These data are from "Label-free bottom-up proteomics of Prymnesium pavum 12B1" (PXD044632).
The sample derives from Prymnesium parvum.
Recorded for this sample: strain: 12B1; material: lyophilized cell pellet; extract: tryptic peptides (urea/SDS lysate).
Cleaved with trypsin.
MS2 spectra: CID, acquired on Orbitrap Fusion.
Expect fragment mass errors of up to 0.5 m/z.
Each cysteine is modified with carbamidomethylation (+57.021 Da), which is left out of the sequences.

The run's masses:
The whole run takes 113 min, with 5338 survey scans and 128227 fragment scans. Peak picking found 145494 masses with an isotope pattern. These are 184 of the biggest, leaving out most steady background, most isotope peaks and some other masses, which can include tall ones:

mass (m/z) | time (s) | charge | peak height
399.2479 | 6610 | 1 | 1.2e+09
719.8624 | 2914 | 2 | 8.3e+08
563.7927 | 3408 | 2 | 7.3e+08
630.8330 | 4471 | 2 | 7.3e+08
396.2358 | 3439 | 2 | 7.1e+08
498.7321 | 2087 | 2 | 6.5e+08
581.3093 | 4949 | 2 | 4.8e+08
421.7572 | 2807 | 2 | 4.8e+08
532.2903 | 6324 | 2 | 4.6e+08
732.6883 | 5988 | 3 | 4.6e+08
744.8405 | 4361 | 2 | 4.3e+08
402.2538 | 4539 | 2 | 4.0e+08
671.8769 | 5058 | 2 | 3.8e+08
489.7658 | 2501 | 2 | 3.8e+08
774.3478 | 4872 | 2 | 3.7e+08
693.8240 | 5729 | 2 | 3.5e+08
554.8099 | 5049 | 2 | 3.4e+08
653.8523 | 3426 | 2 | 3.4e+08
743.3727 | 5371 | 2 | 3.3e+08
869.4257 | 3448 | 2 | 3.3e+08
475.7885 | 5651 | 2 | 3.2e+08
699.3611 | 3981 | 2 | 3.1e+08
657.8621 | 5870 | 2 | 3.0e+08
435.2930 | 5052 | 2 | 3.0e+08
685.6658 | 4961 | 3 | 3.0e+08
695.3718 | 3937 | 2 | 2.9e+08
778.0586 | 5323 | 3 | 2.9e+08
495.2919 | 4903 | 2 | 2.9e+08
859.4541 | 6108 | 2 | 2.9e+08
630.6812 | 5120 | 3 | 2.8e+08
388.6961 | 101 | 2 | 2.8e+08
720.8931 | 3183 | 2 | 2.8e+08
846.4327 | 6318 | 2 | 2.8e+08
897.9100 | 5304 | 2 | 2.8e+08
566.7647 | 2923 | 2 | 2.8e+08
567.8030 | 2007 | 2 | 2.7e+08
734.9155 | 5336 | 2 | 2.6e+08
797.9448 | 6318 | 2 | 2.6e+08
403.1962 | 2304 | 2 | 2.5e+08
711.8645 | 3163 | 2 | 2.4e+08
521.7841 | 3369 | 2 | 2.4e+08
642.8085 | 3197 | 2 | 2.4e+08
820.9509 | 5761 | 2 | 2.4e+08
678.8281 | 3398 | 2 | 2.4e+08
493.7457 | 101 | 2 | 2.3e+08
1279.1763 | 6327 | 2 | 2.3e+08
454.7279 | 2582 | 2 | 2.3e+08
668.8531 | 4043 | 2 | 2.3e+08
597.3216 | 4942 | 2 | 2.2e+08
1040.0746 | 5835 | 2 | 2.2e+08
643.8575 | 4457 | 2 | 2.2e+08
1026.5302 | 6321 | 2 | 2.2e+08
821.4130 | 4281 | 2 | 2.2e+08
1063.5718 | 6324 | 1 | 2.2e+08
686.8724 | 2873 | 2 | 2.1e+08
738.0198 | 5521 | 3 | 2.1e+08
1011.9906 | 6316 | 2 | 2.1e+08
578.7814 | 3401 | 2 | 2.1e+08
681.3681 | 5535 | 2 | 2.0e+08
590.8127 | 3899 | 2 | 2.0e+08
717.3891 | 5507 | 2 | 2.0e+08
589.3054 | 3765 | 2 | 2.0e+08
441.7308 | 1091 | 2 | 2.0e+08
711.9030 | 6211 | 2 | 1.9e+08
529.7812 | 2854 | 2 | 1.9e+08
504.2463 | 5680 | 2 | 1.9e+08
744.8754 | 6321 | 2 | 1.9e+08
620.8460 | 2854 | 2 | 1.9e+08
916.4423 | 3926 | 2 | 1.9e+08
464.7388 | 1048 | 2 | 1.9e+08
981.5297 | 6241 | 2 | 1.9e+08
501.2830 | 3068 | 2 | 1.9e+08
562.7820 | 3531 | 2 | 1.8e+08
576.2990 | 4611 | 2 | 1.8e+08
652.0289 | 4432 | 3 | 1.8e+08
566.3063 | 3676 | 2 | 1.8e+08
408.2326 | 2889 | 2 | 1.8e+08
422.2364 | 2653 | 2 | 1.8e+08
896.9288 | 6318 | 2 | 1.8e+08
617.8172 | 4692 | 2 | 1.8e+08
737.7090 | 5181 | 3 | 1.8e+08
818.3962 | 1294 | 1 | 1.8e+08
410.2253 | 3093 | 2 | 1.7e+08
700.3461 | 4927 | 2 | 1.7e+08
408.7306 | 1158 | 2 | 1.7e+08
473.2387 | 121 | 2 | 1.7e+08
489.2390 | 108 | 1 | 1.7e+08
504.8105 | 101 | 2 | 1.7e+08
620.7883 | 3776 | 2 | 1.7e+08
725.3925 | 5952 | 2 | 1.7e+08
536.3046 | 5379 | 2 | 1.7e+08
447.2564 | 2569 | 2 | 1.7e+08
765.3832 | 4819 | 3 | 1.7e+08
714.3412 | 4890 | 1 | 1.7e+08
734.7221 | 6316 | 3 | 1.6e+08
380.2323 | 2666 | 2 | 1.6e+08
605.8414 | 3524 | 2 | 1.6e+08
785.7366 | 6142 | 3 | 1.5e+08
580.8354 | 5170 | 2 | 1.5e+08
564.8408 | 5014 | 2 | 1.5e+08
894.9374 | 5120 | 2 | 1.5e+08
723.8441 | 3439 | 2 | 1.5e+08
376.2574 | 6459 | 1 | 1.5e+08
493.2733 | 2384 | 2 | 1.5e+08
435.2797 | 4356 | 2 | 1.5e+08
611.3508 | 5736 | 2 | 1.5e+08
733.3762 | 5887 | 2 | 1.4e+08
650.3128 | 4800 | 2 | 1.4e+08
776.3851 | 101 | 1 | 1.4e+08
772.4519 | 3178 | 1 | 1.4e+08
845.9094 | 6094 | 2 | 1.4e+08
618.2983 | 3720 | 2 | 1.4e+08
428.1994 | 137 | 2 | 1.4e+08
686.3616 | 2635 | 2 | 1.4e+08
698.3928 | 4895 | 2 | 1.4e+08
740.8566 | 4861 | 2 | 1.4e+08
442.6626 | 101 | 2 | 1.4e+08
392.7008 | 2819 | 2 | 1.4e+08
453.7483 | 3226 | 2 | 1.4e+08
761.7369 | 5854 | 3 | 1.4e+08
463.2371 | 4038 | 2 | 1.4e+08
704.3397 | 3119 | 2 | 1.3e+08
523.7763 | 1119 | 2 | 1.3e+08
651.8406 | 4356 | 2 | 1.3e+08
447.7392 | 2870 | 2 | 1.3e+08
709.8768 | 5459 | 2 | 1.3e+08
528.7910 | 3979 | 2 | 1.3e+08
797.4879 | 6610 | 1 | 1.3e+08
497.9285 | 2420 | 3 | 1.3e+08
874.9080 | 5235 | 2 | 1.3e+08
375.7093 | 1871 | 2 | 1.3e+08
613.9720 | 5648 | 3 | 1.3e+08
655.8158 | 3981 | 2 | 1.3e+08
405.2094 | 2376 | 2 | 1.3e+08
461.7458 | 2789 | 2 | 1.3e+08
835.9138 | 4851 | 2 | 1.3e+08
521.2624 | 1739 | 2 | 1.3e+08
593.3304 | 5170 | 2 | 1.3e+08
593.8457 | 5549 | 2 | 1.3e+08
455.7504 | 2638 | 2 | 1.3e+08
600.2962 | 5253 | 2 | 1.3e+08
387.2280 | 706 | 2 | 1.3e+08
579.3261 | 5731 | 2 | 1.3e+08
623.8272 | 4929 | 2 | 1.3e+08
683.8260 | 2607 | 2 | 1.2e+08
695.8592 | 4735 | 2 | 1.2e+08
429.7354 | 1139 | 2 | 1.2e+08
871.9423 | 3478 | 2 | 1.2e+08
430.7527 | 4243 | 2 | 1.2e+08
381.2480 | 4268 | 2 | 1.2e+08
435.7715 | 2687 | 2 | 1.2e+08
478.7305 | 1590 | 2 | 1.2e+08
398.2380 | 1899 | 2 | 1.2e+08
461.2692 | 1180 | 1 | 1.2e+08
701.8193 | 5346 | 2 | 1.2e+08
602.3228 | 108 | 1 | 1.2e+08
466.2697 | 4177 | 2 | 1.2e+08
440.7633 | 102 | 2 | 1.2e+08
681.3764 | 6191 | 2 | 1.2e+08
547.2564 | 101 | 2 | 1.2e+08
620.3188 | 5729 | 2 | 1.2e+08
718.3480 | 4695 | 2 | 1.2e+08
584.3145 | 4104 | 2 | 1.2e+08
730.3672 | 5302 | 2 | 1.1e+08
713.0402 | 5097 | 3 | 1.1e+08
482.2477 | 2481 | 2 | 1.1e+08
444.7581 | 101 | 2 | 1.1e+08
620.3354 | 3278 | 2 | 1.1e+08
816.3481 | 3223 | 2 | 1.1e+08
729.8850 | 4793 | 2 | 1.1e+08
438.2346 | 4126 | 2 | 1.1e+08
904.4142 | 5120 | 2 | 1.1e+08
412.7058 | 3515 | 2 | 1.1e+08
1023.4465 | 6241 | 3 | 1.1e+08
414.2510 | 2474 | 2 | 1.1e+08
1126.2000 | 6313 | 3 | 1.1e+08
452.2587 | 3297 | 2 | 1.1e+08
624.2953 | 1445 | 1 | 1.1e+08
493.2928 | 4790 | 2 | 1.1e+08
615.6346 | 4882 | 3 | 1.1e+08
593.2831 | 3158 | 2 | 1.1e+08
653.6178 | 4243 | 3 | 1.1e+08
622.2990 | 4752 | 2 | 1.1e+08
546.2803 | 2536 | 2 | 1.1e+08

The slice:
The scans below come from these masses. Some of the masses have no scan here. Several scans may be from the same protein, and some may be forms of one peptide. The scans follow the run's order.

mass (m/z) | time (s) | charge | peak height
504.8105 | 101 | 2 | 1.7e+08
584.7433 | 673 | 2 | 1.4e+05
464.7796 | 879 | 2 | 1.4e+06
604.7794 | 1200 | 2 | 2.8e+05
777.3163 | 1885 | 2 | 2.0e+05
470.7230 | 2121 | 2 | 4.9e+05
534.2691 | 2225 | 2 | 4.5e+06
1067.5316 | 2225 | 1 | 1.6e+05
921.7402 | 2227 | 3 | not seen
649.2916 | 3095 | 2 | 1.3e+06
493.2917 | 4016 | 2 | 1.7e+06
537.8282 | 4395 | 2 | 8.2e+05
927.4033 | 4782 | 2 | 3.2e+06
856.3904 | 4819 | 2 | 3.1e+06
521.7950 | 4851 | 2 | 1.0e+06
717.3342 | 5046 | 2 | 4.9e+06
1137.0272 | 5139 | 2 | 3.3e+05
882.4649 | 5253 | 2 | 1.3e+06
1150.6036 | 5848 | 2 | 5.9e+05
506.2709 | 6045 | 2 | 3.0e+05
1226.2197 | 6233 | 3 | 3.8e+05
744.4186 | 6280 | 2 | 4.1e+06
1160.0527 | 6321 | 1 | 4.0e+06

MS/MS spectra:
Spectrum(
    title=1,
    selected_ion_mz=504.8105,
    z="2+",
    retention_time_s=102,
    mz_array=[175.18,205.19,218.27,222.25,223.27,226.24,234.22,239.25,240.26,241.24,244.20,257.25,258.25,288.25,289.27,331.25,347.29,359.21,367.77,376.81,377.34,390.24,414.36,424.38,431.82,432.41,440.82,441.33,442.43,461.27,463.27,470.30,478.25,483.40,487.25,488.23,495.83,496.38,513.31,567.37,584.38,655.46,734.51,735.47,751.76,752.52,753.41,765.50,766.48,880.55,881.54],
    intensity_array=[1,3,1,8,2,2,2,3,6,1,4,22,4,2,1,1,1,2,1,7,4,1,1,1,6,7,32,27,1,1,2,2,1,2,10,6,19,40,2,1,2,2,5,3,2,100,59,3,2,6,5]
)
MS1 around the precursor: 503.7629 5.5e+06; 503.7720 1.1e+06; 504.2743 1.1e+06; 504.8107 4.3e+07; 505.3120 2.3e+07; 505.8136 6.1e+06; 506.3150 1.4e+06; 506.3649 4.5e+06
Best match: KKPAAAPTPK
Certainty: 0.99
Protein: Phospholipase B-like (AB1Y20_006111, A0AB34J2B5)
Matched peaks:
mz,ion
244.20,y2
752.52,y8
376.81,y8(2+)
880.55,y9
440.82,y9(2+)
257.25,b2
765.50,b8
734.51,y8-H2O
239.25,b2-H2O
240.26,b2-NH3
495.83,prec-H2O(2+)
753.41,y8 isotope

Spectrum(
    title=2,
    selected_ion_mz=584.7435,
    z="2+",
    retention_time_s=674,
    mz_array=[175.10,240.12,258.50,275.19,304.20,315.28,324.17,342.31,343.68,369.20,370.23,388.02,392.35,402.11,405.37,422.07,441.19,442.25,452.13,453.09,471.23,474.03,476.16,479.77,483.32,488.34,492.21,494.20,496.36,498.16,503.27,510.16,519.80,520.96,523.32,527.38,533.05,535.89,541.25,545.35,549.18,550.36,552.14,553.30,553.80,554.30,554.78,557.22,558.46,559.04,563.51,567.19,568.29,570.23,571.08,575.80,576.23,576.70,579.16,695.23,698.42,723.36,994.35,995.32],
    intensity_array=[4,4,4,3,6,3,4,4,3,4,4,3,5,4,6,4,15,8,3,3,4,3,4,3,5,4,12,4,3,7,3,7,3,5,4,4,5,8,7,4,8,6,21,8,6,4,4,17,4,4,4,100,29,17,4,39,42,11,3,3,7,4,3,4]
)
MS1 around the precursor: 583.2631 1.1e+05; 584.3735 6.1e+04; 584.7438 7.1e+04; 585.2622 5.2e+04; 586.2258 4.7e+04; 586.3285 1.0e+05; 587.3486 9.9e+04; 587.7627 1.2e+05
Best match: [Gln->pyro-Glu]-QTEEQEHER
Certainty: 0.99
Protein: Uncharacterized protein (AB1Y20_011270, A0AB34IP31)
Matched peaks:
mz,ion
175.10,y1
304.20,y2
441.19,y3
570.23,y4
698.42,y5
342.31,b3
471.23,b4
994.35,b8
552.14,y4-H2O
324.17,b3-H2O
453.09,b4-H2O
576.23,prec-H2O(2+)
571.08,y4 isotope

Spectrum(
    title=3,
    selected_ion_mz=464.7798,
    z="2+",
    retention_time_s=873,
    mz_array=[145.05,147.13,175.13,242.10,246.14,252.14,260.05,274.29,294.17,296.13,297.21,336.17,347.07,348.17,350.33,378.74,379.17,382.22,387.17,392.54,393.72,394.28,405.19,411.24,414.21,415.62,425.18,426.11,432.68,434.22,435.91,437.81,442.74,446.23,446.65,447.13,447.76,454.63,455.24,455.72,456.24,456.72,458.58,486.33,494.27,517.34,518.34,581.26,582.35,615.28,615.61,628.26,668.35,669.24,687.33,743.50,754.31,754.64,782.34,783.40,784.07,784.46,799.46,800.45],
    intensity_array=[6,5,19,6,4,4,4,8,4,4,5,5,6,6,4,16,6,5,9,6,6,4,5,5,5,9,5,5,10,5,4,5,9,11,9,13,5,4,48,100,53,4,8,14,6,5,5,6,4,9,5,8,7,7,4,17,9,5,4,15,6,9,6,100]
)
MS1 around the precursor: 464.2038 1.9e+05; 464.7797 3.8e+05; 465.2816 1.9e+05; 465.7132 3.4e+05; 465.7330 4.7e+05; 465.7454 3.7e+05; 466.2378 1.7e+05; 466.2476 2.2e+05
Best match: KGQEVLVR
Certainty: 0.99
Protein: Anoctamin transmembrane domain-containing protein (AB1Y20_020382, A0AB34JXU6)
Matched peaks:
mz,ion
175.13,y1
274.29,y2
387.17,y3
486.33,y4
615.28,y5
743.50,y6
800.45,y7
754.31,b7
782.34,y7-H2O
783.40,y7-NH3
296.13,b3-H2O
297.21,b3-NH3
425.18,b4-H2O
455.72,prec-H2O(2+)

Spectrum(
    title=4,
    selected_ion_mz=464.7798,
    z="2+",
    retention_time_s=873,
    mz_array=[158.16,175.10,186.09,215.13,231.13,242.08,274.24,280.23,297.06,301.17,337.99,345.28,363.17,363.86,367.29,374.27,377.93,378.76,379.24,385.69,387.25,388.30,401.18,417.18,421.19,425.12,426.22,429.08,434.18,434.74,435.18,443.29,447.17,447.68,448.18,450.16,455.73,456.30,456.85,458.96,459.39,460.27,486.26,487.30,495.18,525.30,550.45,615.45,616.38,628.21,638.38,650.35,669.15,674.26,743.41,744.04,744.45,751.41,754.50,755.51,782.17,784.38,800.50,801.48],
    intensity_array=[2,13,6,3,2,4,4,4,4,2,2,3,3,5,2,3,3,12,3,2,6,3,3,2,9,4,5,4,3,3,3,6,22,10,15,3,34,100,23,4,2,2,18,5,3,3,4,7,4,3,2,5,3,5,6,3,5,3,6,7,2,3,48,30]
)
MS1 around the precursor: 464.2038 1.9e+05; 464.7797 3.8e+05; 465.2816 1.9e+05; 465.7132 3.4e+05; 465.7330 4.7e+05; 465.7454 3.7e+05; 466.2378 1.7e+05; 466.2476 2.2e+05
The same precursor as scan 3 and at about the same time. Shared peaks include that scan's b7, y1, y2, y3, y4, y5, y6 and y7.
Best match: KGQEVLVR
Certainty: 0.99
Protein: Anoctamin transmembrane domain-containing protein (AB1Y20_020382, A0AB34JXU6)
Matched peaks:
mz,ion
175.10,y1
274.24,y2
387.25,y3
486.26,y4
615.45,y5
743.41,y6
800.50,y7
186.09,b2
443.29,b4
754.50,b7
297.06,b3-NH3
425.12,b4-H2O
426.22,b4-NH3
525.30,b5-NH3
638.38,b6-NH3
455.73,prec-H2O(2+)
487.30,y4 isotope
616.38,y5 isotope
801.48,y7 isotope

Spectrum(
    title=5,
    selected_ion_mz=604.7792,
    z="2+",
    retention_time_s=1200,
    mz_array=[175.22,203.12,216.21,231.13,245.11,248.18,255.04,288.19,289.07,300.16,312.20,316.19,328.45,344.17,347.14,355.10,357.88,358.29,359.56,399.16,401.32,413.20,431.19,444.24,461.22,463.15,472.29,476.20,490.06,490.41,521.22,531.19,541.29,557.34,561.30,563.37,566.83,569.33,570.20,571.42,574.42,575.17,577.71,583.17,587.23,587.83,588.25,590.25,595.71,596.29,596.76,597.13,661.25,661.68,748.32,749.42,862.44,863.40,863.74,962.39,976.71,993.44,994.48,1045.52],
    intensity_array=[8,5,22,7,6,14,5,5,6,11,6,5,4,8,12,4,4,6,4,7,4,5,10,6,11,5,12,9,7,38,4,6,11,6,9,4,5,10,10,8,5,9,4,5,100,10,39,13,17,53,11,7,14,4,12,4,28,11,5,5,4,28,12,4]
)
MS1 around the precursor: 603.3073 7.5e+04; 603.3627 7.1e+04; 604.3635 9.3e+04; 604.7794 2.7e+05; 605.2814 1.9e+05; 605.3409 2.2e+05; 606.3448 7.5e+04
Best match: TNMNSANEVTK
Certainty: 0.99
Protein: Uncharacterized protein (AB1Y20_016282, A0AB34IFQ1)
Matched peaks:
mz,ion
248.18,y2
476.20,y4
590.25,y5
661.25,y6
748.32,y7
993.44,y9
216.21,b2
461.22,b4
231.13,y2-NH3
444.24,b4-NH3
531.19,b5-NH3
1045.52,b10-NH3
347.14,b3 or y3
862.44,y8 or b8
595.71,prec-H2O(2+)
749.42,y7 isotope
994.48,y9 isotope

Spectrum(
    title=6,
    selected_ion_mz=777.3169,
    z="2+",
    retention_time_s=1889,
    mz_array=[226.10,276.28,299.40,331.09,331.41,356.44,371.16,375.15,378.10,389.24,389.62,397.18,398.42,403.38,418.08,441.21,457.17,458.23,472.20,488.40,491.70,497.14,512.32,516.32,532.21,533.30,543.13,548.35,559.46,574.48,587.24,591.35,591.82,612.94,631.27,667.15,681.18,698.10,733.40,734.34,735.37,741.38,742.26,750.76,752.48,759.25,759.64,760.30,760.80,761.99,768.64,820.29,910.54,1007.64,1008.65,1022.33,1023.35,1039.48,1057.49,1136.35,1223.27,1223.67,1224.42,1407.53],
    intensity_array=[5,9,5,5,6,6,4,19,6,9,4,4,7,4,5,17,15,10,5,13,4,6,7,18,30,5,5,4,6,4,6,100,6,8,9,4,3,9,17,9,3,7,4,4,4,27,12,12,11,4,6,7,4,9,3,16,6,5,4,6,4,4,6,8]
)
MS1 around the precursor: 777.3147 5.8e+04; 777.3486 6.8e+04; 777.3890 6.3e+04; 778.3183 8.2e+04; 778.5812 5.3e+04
Best match: no confident match

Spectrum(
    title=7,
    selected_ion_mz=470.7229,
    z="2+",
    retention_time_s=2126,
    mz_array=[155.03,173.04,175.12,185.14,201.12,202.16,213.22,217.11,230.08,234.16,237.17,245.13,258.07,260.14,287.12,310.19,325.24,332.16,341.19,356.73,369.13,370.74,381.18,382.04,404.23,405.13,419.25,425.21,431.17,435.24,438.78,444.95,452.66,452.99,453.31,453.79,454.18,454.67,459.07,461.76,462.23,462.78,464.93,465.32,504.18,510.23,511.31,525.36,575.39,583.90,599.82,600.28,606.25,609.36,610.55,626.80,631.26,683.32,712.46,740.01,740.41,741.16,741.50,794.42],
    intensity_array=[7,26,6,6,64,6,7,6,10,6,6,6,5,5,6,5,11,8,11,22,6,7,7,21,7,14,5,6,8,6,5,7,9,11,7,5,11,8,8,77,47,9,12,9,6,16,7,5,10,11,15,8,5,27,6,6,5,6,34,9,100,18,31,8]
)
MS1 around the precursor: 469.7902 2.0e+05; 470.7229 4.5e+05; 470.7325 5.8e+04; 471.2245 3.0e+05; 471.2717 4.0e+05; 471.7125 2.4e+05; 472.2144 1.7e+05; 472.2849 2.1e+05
Best match: AEMVEAYK
Certainty: 0.99
Protein: FKBP3 basic tilted helix bundle domain-containing protein (AB1Y20_006610, A0AB34J193)
Matched peaks:
mz,ion
310.19,y2
381.18,y3
510.23,y4
609.36,y5
740.41,y6
370.74,y6(2+)
435.24,y7(2+)
201.12,b2
332.16,b3
431.17,b4
631.26,b6
794.42,b7
173.04,a2
461.76,prec-H2O(2+)
511.31,y4 isotope
610.55,y5 isotope

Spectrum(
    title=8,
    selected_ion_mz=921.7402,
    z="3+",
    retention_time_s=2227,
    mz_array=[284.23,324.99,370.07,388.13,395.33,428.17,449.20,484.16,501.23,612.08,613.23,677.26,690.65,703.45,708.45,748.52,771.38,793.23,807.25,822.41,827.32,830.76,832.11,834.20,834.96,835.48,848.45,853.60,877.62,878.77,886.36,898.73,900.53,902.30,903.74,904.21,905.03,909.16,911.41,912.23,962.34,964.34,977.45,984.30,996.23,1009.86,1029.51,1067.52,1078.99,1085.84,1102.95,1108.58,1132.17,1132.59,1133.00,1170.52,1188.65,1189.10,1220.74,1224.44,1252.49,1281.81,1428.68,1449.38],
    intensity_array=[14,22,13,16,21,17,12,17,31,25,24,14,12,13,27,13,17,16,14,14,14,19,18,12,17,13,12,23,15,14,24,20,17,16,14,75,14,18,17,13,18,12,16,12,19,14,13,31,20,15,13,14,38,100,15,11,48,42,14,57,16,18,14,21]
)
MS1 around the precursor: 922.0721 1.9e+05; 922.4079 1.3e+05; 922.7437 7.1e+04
Best match: TGSAAIEDDDEDESSRPTQQAPAGSTK
Certainty: 0.90
Protein: Double-strand break repair protein (AB1Y20_002019, A0AB34J9S9)
Matched peaks:
mz,ion
708.45,y14(2+)
1009.86,y19(2+)
1132.17,y21(2+)
1188.65,y22(2+)
1224.44,y23(2+)
388.13,b5
501.23,b6
1102.95,b21(2+)
830.76,y16(2+) or b16-H2O(2+)

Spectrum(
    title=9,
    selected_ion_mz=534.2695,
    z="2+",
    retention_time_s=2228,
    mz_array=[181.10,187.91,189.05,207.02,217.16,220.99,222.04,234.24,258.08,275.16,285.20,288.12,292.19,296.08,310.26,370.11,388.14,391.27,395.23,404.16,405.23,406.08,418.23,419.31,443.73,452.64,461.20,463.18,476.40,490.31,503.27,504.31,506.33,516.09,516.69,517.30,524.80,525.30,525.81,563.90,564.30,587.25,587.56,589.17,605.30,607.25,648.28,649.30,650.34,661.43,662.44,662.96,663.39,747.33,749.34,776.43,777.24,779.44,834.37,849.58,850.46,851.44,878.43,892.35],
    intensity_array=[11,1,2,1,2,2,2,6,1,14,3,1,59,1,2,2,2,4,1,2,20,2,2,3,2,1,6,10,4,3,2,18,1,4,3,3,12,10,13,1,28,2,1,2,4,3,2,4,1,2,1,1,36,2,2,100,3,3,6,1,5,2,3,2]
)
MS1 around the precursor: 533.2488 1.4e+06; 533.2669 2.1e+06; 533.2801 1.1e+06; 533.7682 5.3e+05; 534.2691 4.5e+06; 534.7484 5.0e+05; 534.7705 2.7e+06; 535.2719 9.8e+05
Best match: YQLVTGGDSK
Certainty: 0.99
Protein: FKBP3 basic tilted helix bundle domain-containing protein (AB1Y20_006610, A0AB34J193)
Matched peaks:
mz,ion
234.24,y2
463.18,y5
564.30,y6
663.39,y7
776.43,y8
292.19,b2
405.23,b3
504.31,b4
605.30,b5
834.37,b8
275.16,b2-NH3
476.40,a4
525.30,prec-H2O(2+)
777.24,y8 isotope

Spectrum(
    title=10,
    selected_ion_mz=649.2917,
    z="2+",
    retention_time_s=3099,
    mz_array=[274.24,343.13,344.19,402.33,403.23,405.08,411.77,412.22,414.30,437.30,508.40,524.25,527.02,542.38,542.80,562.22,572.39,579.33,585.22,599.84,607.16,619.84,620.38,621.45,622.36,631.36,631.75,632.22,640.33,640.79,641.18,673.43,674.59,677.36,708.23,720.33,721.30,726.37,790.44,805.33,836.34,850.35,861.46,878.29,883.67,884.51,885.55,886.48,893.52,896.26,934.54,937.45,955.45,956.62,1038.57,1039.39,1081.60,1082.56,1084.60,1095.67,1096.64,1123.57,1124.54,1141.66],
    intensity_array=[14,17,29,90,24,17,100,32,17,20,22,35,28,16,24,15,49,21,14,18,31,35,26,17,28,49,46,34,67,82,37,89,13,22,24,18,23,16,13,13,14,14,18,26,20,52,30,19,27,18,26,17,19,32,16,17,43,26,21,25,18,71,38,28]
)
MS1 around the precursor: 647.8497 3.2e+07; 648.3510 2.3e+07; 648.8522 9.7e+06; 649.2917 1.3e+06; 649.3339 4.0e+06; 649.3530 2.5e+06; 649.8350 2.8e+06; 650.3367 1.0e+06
Best match: EDCGYTGIQVR
Certainty: 0.99
Protein: Anoctamin transmembrane domain-containing protein (AB1Y20_020382, A0AB34JXU6)
Matched peaks:
mz,ion
274.24,y2
402.33,y3
572.39,y5
673.43,y6
893.52,y8
405.08,b3
726.37,b6
896.26,b8
1123.57,b10
708.23,b6-H2O
878.29,b8-H2O
640.79,prec-H2O(2+)
403.23,y3 isotope
674.59,y6 isotope
1124.54,b10 isotope

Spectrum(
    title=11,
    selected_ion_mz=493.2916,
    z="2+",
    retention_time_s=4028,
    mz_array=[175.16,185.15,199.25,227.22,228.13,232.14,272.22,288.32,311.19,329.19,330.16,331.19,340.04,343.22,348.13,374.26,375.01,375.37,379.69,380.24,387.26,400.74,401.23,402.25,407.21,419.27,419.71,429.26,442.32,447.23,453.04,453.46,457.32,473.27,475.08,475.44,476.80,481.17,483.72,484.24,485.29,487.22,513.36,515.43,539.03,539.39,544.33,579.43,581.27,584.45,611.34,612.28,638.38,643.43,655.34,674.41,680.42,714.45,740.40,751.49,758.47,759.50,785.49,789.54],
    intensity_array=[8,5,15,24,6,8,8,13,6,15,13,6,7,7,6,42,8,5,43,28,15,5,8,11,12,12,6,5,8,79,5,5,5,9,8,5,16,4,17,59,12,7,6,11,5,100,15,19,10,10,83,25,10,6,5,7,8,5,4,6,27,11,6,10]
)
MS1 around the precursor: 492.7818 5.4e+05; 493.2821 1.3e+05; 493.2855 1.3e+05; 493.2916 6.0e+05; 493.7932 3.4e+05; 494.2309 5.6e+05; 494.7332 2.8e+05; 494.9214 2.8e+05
Best match: SLAAVAAAVGR
Certainty: 0.90
Close rivals: FSLVPVAPR - 0.05
More than one sequence is compatible with the scan.
Protein: Importin N-terminal domain-containing protein (AB1Y20_016369, A0AB34IFQ8)
Matched peaks, assuming the first:
mz,ion
175.16,y1
232.14,y2
402.25,y4
473.27,y5
544.33,y6
643.43,y7
714.45,y8
785.49,y9
272.22,b3
343.22,b4
442.32,b5
513.36,b6
584.45,b7
655.34,b8
484.24,prec-H2O(2+)

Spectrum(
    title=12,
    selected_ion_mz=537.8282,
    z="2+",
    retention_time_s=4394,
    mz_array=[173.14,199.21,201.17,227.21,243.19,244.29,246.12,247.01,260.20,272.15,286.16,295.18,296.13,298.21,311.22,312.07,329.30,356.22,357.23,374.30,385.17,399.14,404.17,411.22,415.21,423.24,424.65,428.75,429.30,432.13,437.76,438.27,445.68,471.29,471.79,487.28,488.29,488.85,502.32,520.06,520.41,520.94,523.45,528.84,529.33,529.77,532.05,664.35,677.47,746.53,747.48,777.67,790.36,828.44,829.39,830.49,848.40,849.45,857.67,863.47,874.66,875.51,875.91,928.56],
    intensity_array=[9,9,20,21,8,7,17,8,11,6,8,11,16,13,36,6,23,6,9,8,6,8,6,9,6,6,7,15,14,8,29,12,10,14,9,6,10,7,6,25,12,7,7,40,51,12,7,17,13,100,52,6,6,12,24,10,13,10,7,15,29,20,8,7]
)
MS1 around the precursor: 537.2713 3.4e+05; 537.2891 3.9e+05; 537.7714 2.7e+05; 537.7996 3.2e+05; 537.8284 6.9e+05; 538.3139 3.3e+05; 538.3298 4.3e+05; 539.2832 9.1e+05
Best match: VTQPIYILK
Certainty: 0.80
Protein: Anoctamin transmembrane domain-containing protein (AB1Y20_020382, A0AB34JXU6), if the peptide is right
Matched peaks:
mz,ion
260.20,y2
746.53,y6
874.66,y7
201.17,b2
329.30,b3
928.56,b8
243.19,y2-NH3
356.22,y3-NH3
857.67,y7-NH3
311.22,b3-H2O
173.14,a2
529.33,prec-H2O(2+)
747.48,y6 isotope
875.51,y7 isotope

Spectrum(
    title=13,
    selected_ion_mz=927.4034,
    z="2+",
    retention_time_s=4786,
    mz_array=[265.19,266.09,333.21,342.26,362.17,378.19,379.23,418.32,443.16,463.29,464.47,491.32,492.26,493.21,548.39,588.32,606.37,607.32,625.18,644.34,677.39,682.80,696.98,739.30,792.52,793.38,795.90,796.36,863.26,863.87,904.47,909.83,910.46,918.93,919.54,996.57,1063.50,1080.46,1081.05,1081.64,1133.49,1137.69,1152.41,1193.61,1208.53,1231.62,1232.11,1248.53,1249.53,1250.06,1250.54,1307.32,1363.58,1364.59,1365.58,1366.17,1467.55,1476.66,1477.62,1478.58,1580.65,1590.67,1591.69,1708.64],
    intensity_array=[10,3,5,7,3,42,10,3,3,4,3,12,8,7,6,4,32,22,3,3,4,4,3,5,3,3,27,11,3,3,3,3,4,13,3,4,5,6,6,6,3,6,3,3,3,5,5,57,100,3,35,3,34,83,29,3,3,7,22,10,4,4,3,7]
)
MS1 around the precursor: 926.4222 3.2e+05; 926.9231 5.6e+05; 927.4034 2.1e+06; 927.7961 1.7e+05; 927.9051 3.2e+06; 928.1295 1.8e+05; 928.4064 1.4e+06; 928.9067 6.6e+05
Best match: TYLIDPDDEDECLQK
Certainty: 0.99
Protein: FKBP3 basic tilted helix bundle domain-containing protein (AB1Y20_006610, A0AB34J193)
Matched peaks:
mz,ion
548.39,y4
677.39,y5
792.52,y6
1248.53,y10
1363.58,y11
1476.66,y12
265.19,b2
378.19,b3
491.32,b4
606.37,b5
904.47,y7-NH3
1133.49,y9-H2O
588.32,b5-H2O
463.29,a4
379.23,b3 isotope

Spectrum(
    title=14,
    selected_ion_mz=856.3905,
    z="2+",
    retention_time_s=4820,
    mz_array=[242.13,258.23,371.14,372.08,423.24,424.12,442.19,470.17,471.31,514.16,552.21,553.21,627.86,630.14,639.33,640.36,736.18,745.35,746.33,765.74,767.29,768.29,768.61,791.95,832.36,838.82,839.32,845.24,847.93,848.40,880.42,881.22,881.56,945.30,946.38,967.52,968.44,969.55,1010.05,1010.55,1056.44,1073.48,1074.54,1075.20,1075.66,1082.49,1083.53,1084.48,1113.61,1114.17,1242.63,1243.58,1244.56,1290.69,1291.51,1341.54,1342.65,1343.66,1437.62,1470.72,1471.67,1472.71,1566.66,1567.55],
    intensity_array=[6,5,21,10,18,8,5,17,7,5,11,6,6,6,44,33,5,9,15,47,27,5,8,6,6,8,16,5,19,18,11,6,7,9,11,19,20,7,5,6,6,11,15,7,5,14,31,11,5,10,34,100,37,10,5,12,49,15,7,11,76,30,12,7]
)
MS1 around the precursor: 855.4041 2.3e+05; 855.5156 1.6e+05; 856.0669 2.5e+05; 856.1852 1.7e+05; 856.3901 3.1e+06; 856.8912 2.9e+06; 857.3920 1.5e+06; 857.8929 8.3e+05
Best match: LQEVCDSLQSEFEK
Certainty: 0.99
Protein: FKBP3 basic tilted helix bundle domain-containing protein (AB1Y20_006610, A0AB34J193)
Matched peaks:
mz,ion
423.24,y3
552.21,y4
639.33,y5
767.29,y6
880.42,y7
967.52,y8
1082.49,y9
1242.63,y10
1341.54,y11
1470.72,y12
242.13,b2
371.14,b3
470.17,b4
630.14,b5
745.35,b6
832.36,b7
945.30,b8
1073.48,b9
258.23,y2-H2O
1056.44,b9-NH3
442.19,a4
471.31,b4 isotope
768.29,y6 isotope

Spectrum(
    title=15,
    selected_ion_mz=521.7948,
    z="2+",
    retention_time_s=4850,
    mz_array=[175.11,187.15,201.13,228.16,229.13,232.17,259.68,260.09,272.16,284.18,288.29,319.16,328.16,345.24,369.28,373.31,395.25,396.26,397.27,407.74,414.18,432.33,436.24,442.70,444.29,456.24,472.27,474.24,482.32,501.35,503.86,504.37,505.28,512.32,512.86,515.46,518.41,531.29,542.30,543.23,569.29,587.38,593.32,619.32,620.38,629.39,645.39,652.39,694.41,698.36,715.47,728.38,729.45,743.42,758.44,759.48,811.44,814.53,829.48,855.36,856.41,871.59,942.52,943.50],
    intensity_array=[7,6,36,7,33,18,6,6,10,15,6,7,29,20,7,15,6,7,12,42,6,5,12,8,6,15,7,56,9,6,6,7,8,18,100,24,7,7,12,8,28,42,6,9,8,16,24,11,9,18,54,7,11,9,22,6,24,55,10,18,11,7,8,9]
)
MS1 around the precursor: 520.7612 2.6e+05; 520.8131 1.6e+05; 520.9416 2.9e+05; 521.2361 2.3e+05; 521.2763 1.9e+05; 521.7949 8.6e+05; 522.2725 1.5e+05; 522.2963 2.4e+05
Best match: DIVQIELGR
Certainty: 0.99
Protein: Anoctamin transmembrane domain-containing protein (AB1Y20_020382, A0AB34JXU6)
Matched peaks:
mz,ion
175.11,y1
232.17,y2
345.24,y3
474.24,y4
587.38,y5
715.47,y6
814.53,y7
407.74,y7(2+)
229.13,b2
328.16,b3
456.24,b4
569.29,b5
698.36,b6
811.44,b7
201.13,a2
512.86,prec-H2O(2+)

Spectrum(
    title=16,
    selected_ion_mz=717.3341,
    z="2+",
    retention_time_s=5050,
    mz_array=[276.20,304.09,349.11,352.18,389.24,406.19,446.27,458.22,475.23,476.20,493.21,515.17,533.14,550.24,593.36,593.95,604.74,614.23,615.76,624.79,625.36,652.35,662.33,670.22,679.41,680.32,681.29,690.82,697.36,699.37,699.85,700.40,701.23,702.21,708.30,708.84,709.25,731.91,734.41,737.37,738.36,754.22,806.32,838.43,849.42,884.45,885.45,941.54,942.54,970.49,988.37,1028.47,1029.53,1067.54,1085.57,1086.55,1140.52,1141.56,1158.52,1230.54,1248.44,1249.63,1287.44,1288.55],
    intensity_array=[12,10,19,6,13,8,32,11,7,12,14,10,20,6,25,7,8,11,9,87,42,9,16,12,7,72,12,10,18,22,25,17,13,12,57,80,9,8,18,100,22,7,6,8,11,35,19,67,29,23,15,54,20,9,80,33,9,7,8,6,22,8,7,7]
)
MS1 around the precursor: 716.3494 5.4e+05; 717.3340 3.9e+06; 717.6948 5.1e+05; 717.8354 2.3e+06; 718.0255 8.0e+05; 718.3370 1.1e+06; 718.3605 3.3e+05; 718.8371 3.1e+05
Best match: ANYGSGFGSFGLEK
Certainty: 0.99
Protein: very-long-chain (3R)-3-hydroxyacyl-CoA dehydratase (AB1Y20_007234, A0AB34IUV9)
Matched peaks:
mz,ion
276.20,y2
389.24,y3
446.27,y4
593.36,y5
680.32,y6
737.37,y7
884.45,y8
941.54,y9
1028.47,y10
1085.57,y11
624.79,y12(2+)
349.11,b3
406.19,b4
493.21,b5
550.24,b6
697.36,b7
754.22,b8
988.37,b10
1158.52,b12
1287.44,b13
662.33,y6-H2O
1067.54,y11-H2O
1230.54,y12-H2O
475.23,b5-H2O
476.20,b5-NH3
533.14,b6-NH3
679.41,b7-H2O
970.49,b10-H2O
1140.52,b12-H2O
708.30,prec-H2O(2+)
681.29,y6 isotope
738.36,y7 isotope
885.45,y8 isotope
942.54,y9 isotope
1029.53,y10 isotope
1086.55,y11 isotope

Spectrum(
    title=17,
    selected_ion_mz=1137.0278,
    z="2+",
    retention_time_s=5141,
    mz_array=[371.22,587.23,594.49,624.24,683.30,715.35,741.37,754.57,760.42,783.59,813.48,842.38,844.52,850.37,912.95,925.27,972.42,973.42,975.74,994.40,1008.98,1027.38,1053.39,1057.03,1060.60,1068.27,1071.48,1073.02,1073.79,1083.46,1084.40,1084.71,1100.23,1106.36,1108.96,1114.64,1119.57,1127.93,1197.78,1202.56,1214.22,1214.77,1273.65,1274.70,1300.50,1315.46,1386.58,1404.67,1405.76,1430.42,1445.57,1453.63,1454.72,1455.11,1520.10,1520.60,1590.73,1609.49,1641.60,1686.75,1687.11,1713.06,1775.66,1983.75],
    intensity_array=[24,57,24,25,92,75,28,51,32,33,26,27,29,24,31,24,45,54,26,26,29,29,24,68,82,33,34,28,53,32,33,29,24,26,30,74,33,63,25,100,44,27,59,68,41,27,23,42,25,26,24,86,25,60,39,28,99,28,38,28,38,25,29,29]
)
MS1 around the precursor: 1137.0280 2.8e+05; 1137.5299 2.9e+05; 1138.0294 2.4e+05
Best match: LQEQALADMAAASEEKPEAEAA
Certainty: 0.99
Protein: Uncharacterized protein (AB1Y20_011270, A0AB34IP31)
Matched peaks:
mz,ion
587.23,y6
715.35,y7
844.52,y8
973.42,y9
1060.60,y10
1202.56,y12
1273.65,y13
1404.67,y14
760.42,y15(2+)
1590.73,y16
371.22,b3
683.30,b6
754.57,b7
1071.48,b10
1300.50,b13
1686.75,b16
1983.75,b19
1057.03,b20(2+)
1386.58,y14-H2O
1053.39,b10-H2O
1127.93,prec-H2O(2+)
1405.76,y14 isotope

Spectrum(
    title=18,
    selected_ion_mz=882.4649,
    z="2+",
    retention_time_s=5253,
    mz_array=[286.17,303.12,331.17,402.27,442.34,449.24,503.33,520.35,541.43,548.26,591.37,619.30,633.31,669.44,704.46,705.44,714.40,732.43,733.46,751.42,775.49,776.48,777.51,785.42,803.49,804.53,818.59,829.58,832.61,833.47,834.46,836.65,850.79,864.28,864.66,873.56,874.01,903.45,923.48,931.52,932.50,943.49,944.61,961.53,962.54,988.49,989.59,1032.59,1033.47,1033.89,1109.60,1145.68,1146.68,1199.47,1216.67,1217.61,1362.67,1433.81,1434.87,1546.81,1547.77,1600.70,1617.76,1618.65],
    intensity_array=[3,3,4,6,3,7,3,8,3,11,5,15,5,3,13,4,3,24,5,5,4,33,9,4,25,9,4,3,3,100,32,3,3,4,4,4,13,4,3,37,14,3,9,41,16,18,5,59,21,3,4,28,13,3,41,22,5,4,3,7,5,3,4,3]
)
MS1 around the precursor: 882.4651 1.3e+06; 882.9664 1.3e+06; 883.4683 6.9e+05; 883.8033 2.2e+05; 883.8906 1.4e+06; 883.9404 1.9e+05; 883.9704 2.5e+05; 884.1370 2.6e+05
Best match: YVDGIALAQGPNYALAK
Certainty: 0.99
Protein: very-long-chain (3R)-3-hydroxyacyl-CoA dehydratase (AB1Y20_007234, A0AB34IUV9)
Matched peaks:
mz,ion
331.17,y3
402.27,y4
776.48,y7
833.47,y8
961.53,y9
1032.59,y10
1145.68,y11
1216.67,y12
751.42,y15(2+)
548.26,b5
619.30,b6
732.43,b7
803.49,b8
931.52,b9
988.49,b10
1362.67,b13
1433.81,b14
1546.81,b15
1617.76,b16
943.49,y9-H2O
714.40,b7-H2O
785.42,b8-H2O
520.35,a5
591.37,a6
704.46,a7
775.49,a8
903.45,a9
873.56,prec-H2O(2+)
733.46,b7 isotope
777.51,y7 isotope
804.53,b8 isotope
834.46,y8 isotope
932.50,b9 isotope
962.54,y9 isotope
989.59,b10 isotope
1033.47,y10 isotope
1146.68,y11 isotope
1217.61,y12 isotope
1434.87,b14 isotope
1547.77,b15 isotope
1618.65,b16 isotope

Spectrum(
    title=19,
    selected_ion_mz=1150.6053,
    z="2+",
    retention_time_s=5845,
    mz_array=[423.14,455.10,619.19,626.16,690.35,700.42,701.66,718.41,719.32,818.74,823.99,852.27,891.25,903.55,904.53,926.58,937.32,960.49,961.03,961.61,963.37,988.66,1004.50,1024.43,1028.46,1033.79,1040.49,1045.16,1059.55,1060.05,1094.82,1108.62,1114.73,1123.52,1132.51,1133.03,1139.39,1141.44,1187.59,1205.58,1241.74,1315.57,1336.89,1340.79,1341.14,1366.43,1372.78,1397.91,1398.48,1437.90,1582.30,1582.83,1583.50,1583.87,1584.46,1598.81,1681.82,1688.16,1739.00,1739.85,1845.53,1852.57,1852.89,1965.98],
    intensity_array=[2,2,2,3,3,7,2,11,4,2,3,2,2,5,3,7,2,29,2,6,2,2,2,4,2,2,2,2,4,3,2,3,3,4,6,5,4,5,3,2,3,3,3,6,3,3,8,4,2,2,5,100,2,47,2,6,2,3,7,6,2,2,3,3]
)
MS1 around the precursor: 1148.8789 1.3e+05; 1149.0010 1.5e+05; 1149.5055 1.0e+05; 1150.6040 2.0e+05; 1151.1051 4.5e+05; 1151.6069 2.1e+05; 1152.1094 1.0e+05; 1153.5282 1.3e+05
Best match: FIDSVGVPLGGAGAVGPGTEALTSK
Certainty: 0.99
Protein: Uncharacterized protein (AB1Y20_011270, A0AB34IP31)
Matched peaks:
mz,ion
903.55,y9
960.49,y10
1059.55,y11
1187.59,y13
1372.78,y16
1582.83,y18
1739.00,y20
718.41,b7
1241.74,b14
1340.79,b15
1397.91,b16
1852.89,b21
1965.98,b22
700.42,b7-H2O
690.35,a7
719.32,b7 isotope
904.53,y9 isotope
1739.85,y20 isotope

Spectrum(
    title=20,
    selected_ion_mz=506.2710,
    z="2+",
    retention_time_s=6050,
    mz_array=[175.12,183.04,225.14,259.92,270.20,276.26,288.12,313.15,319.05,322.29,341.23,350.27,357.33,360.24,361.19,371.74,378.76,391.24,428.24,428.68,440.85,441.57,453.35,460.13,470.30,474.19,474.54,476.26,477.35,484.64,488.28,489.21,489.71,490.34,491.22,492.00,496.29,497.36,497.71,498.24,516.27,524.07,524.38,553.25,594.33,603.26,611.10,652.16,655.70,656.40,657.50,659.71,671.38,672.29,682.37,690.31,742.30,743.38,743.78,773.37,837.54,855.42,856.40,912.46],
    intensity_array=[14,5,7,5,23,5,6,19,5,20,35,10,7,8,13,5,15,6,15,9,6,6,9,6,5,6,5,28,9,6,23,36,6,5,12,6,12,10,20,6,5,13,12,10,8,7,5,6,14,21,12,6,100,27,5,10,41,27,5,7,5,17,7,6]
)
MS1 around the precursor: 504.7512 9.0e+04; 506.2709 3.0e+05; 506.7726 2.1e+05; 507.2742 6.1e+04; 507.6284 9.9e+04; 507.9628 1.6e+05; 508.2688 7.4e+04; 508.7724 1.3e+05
Best match: VGLAYWFR
Certainty: 0.99
Protein: Anoctamin transmembrane domain-containing protein (AB1Y20_020382, A0AB34JXU6)
Matched peaks:
mz,ion
175.12,y1
322.29,y2
671.38,y4
742.30,y5
371.74,y5(2+)
855.42,y6
428.24,y6(2+)
912.46,y7
270.20,b3
341.23,b4
690.31,b6
837.54,b7
491.22,y3-NH3
476.26,a5
672.29,y4 isotope
856.40,y6 isotope

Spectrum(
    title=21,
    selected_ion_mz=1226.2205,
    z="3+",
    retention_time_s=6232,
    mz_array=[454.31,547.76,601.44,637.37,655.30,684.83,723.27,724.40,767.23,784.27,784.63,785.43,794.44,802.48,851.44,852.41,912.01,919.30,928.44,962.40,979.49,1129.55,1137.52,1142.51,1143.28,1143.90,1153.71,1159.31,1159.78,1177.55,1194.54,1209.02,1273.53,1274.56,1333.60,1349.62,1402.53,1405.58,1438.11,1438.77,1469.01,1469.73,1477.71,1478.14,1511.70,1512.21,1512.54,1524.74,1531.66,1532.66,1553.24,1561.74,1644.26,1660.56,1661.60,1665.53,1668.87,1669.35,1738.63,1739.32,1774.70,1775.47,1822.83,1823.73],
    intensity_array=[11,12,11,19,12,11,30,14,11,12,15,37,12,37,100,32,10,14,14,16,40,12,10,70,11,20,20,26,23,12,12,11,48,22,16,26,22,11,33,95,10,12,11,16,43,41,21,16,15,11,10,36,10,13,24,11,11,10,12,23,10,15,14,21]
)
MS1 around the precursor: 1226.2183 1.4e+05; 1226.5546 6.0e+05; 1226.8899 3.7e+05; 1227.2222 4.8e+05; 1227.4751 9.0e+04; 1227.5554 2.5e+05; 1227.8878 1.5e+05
Best match: NSPGSLVFPLSKPQSEYANEEEMYQGAGCDLMK
Certainty: 0.90
Protein: very-long-chain (3R)-3-hydroxyacyl-CoA dehydratase (AB1Y20_007234, A0AB34IUV9)
Matched peaks:
mz,ion
723.27,y6
794.44,y7
851.44,y8
979.49,y9
1142.51,y10
1273.53,y11
1402.53,y12
1531.66,y13
1660.56,y14
1774.70,y15
1438.11,y25(2+)
1511.70,y26(2+)
1661.60,y29(2+)
1738.63,y31(2+)
1159.31,y31(3+)
655.30,b7
802.48,b8
1668.87,b16
1349.62,b24(2+)
1478.14,b27(2+)
962.40,y9-NH3
785.43,b8-NH3
637.37,b7-H2O or y11(2+)
724.40,y6 isotope
852.41,y8 isotope
1274.56,y11 isotope
1532.66,y13 isotope

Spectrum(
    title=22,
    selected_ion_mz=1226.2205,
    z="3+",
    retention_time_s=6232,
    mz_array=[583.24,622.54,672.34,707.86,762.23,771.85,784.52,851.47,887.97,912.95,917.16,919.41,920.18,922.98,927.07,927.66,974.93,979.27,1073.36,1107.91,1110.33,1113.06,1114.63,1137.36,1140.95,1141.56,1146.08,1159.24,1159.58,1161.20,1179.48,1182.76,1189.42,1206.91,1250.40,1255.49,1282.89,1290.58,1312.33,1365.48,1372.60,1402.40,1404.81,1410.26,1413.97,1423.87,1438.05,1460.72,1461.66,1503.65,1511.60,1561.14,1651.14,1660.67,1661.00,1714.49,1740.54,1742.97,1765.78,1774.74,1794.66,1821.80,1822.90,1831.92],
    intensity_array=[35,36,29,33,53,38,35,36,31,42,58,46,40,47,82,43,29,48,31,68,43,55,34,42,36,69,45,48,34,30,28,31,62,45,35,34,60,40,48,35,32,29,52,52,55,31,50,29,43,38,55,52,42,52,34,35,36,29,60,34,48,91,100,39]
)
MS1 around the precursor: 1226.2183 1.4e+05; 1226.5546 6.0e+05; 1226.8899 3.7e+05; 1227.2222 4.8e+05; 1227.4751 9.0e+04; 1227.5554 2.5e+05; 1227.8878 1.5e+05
The same precursor as scan 21 and at about the same time. The peaks in common include that scan's y8, y9, y12, y14, y15, y25(2+) and y26(2+).
Best match: NSPGSLVFPLSKPQSEYANEEEMYQGAGCDLMK
Certainty: 0.90
Protein: very-long-chain (3R)-3-hydroxyacyl-CoA dehydratase (AB1Y20_007234, A0AB34IUV9)
Matched peaks:
mz,ion
851.47,y8
979.27,y9
1402.40,y12
1660.67,y14
1774.74,y15
1113.06,y19(2+)
927.07,y24(3+)
1438.05,y25(2+)
1511.60,y26(2+)
1561.14,y27(2+)
1831.92,b17
1413.97,b25(2+)
1765.78,b32(2+)

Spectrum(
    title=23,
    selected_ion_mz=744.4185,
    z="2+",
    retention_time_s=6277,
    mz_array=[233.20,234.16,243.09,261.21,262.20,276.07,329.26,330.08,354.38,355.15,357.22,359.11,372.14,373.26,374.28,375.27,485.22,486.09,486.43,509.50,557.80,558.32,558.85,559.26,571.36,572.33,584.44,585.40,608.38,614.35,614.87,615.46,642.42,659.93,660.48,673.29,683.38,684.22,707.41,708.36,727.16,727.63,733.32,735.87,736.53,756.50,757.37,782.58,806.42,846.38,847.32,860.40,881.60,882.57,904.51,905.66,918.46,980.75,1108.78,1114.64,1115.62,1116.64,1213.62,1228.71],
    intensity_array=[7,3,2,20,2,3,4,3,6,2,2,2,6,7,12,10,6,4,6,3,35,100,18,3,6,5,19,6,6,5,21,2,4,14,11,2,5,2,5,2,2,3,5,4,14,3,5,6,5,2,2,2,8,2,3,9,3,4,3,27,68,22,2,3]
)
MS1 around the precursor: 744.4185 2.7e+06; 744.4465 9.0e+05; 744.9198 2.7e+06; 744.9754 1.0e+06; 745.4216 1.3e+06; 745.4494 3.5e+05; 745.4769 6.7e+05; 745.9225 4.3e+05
Best match: FLIPNFNAPVVTR
Certainty: 0.99
Protein: very-long-chain (3R)-3-hydroxyacyl-CoA dehydratase (AB1Y20_007234, A0AB34IUV9)
Matched peaks:
mz,ion
276.07,y2
375.27,y3
571.36,y5
642.42,y6
756.50,y7
509.50,y9(2+)
1114.64,y10
557.80,y10(2+)
614.35,y11(2+)
261.21,b2
374.28,b3
585.40,b5
243.09,b2-H2O
233.20,a2

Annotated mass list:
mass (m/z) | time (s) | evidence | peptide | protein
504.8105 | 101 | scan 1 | KKPAAAPTPK | Phospholipase B-like (A0AB34J2B5)
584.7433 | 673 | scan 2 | [Gln->pyro-Glu]-QTEEQEHER | Uncharacterized protein (A0AB34IP31)
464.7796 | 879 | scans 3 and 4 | KGQEVLVR | Anoctamin transmembrane domain-containing protein (A0AB34JXU6)
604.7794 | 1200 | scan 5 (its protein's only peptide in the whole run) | TNMNSANEVTK | Uncharacterized protein (A0AB34IFQ1) (rests on one peptide)
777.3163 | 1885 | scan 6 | unassigned | -
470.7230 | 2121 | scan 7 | AEMVEAYK | FKBP3 basic tilted helix bundle domain-containing protein (A0AB34J193)
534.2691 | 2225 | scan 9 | YQLVTGGDSK | FKBP3 basic tilted helix bundle domain-containing protein (A0AB34J193)
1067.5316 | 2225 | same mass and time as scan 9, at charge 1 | YQLVTGGDSK | FKBP3 basic tilted helix bundle domain-containing protein (A0AB34J193)
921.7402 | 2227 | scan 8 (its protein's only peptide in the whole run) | TGSAAIEDDDEDESSRPTQQAPAGSTK | Double-strand break repair protein (A0AB34J9S9) (rests on one peptide)
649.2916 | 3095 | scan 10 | EDCGYTGIQVR | Anoctamin transmembrane domain-containing protein (A0AB34JXU6)
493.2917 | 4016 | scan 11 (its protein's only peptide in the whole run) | SLAAVAAAVGR | Importin N-terminal domain-containing protein (A0AB34IFQ8) (rests on one peptide)
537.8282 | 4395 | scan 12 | VTQPIYILK (uncertain) | Anoctamin transmembrane domain-containing protein (A0AB34JXU6), if the peptide is right
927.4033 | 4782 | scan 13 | TYLIDPDDEDECLQK | FKBP3 basic tilted helix bundle domain-containing protein (A0AB34J193)
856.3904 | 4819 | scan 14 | LQEVCDSLQSEFEK | FKBP3 basic tilted helix bundle domain-containing protein (A0AB34J193)
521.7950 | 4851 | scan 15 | DIVQIELGR | Anoctamin transmembrane domain-containing protein (A0AB34JXU6)
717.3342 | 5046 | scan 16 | ANYGSGFGSFGLEK | very-long-chain (3R)-3-hydroxyacyl-CoA dehydratase (A0AB34IUV9)
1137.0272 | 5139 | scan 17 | LQEQALADMAAASEEKPEAEAA | Uncharacterized protein (A0AB34IP31)
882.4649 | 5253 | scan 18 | YVDGIALAQGPNYALAK | very-long-chain (3R)-3-hydroxyacyl-CoA dehydratase (A0AB34IUV9)
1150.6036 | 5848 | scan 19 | FIDSVGVPLGGAGAVGPGTEALTSK | Uncharacterized protein (A0AB34IP31)
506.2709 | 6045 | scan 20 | VGLAYWFR | Anoctamin transmembrane domain-containing protein (A0AB34JXU6)
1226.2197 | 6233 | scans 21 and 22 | NSPGSLVFPLSKPQSEYANEEEMYQGAGCDLMK | very-long-chain (3R)-3-hydroxyacyl-CoA dehydratase (A0AB34IUV9)
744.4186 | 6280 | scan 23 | FLIPNFNAPVVTR | very-long-chain (3R)-3-hydroxyacyl-CoA dehydratase (A0AB34IUV9)
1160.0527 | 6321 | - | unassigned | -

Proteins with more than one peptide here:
- Scans 2, 17 and 19: 3 peptides of Uncharacterized protein (AB1Y20_011270, A0AB34IP31). These scans cover residues 93-101, 370-394 and 405-426 of its 426 residues.
- Scans 3, 4, 10, 15 and 20: 4 peptides of Anoctamin transmembrane domain-containing protein (AB1Y20_020382, A0AB34JXU6). These scans cover residues 204-214, 350-358, 501-508 and 759-766 of its 815 residues. Scan 12 may belong here too.
- Scans 7, 9, 13 and 14: 4 peptides of FKBP3 basic tilted helix bundle domain-containing protein (AB1Y20_006610, A0AB34J193). These scans cover residues 76-83, 238-251, 272-281 and 350-364 of its 537 residues.
- Scans 16, 18, 21, 22 and 23: 4 peptides of very-long-chain (3R)-3-hydroxyacyl-CoA dehydratase (AB1Y20_007234, A0AB34IUV9). These scans cover residues 457-489, 569-582, 592-604 and 611-627 of its 768 residues.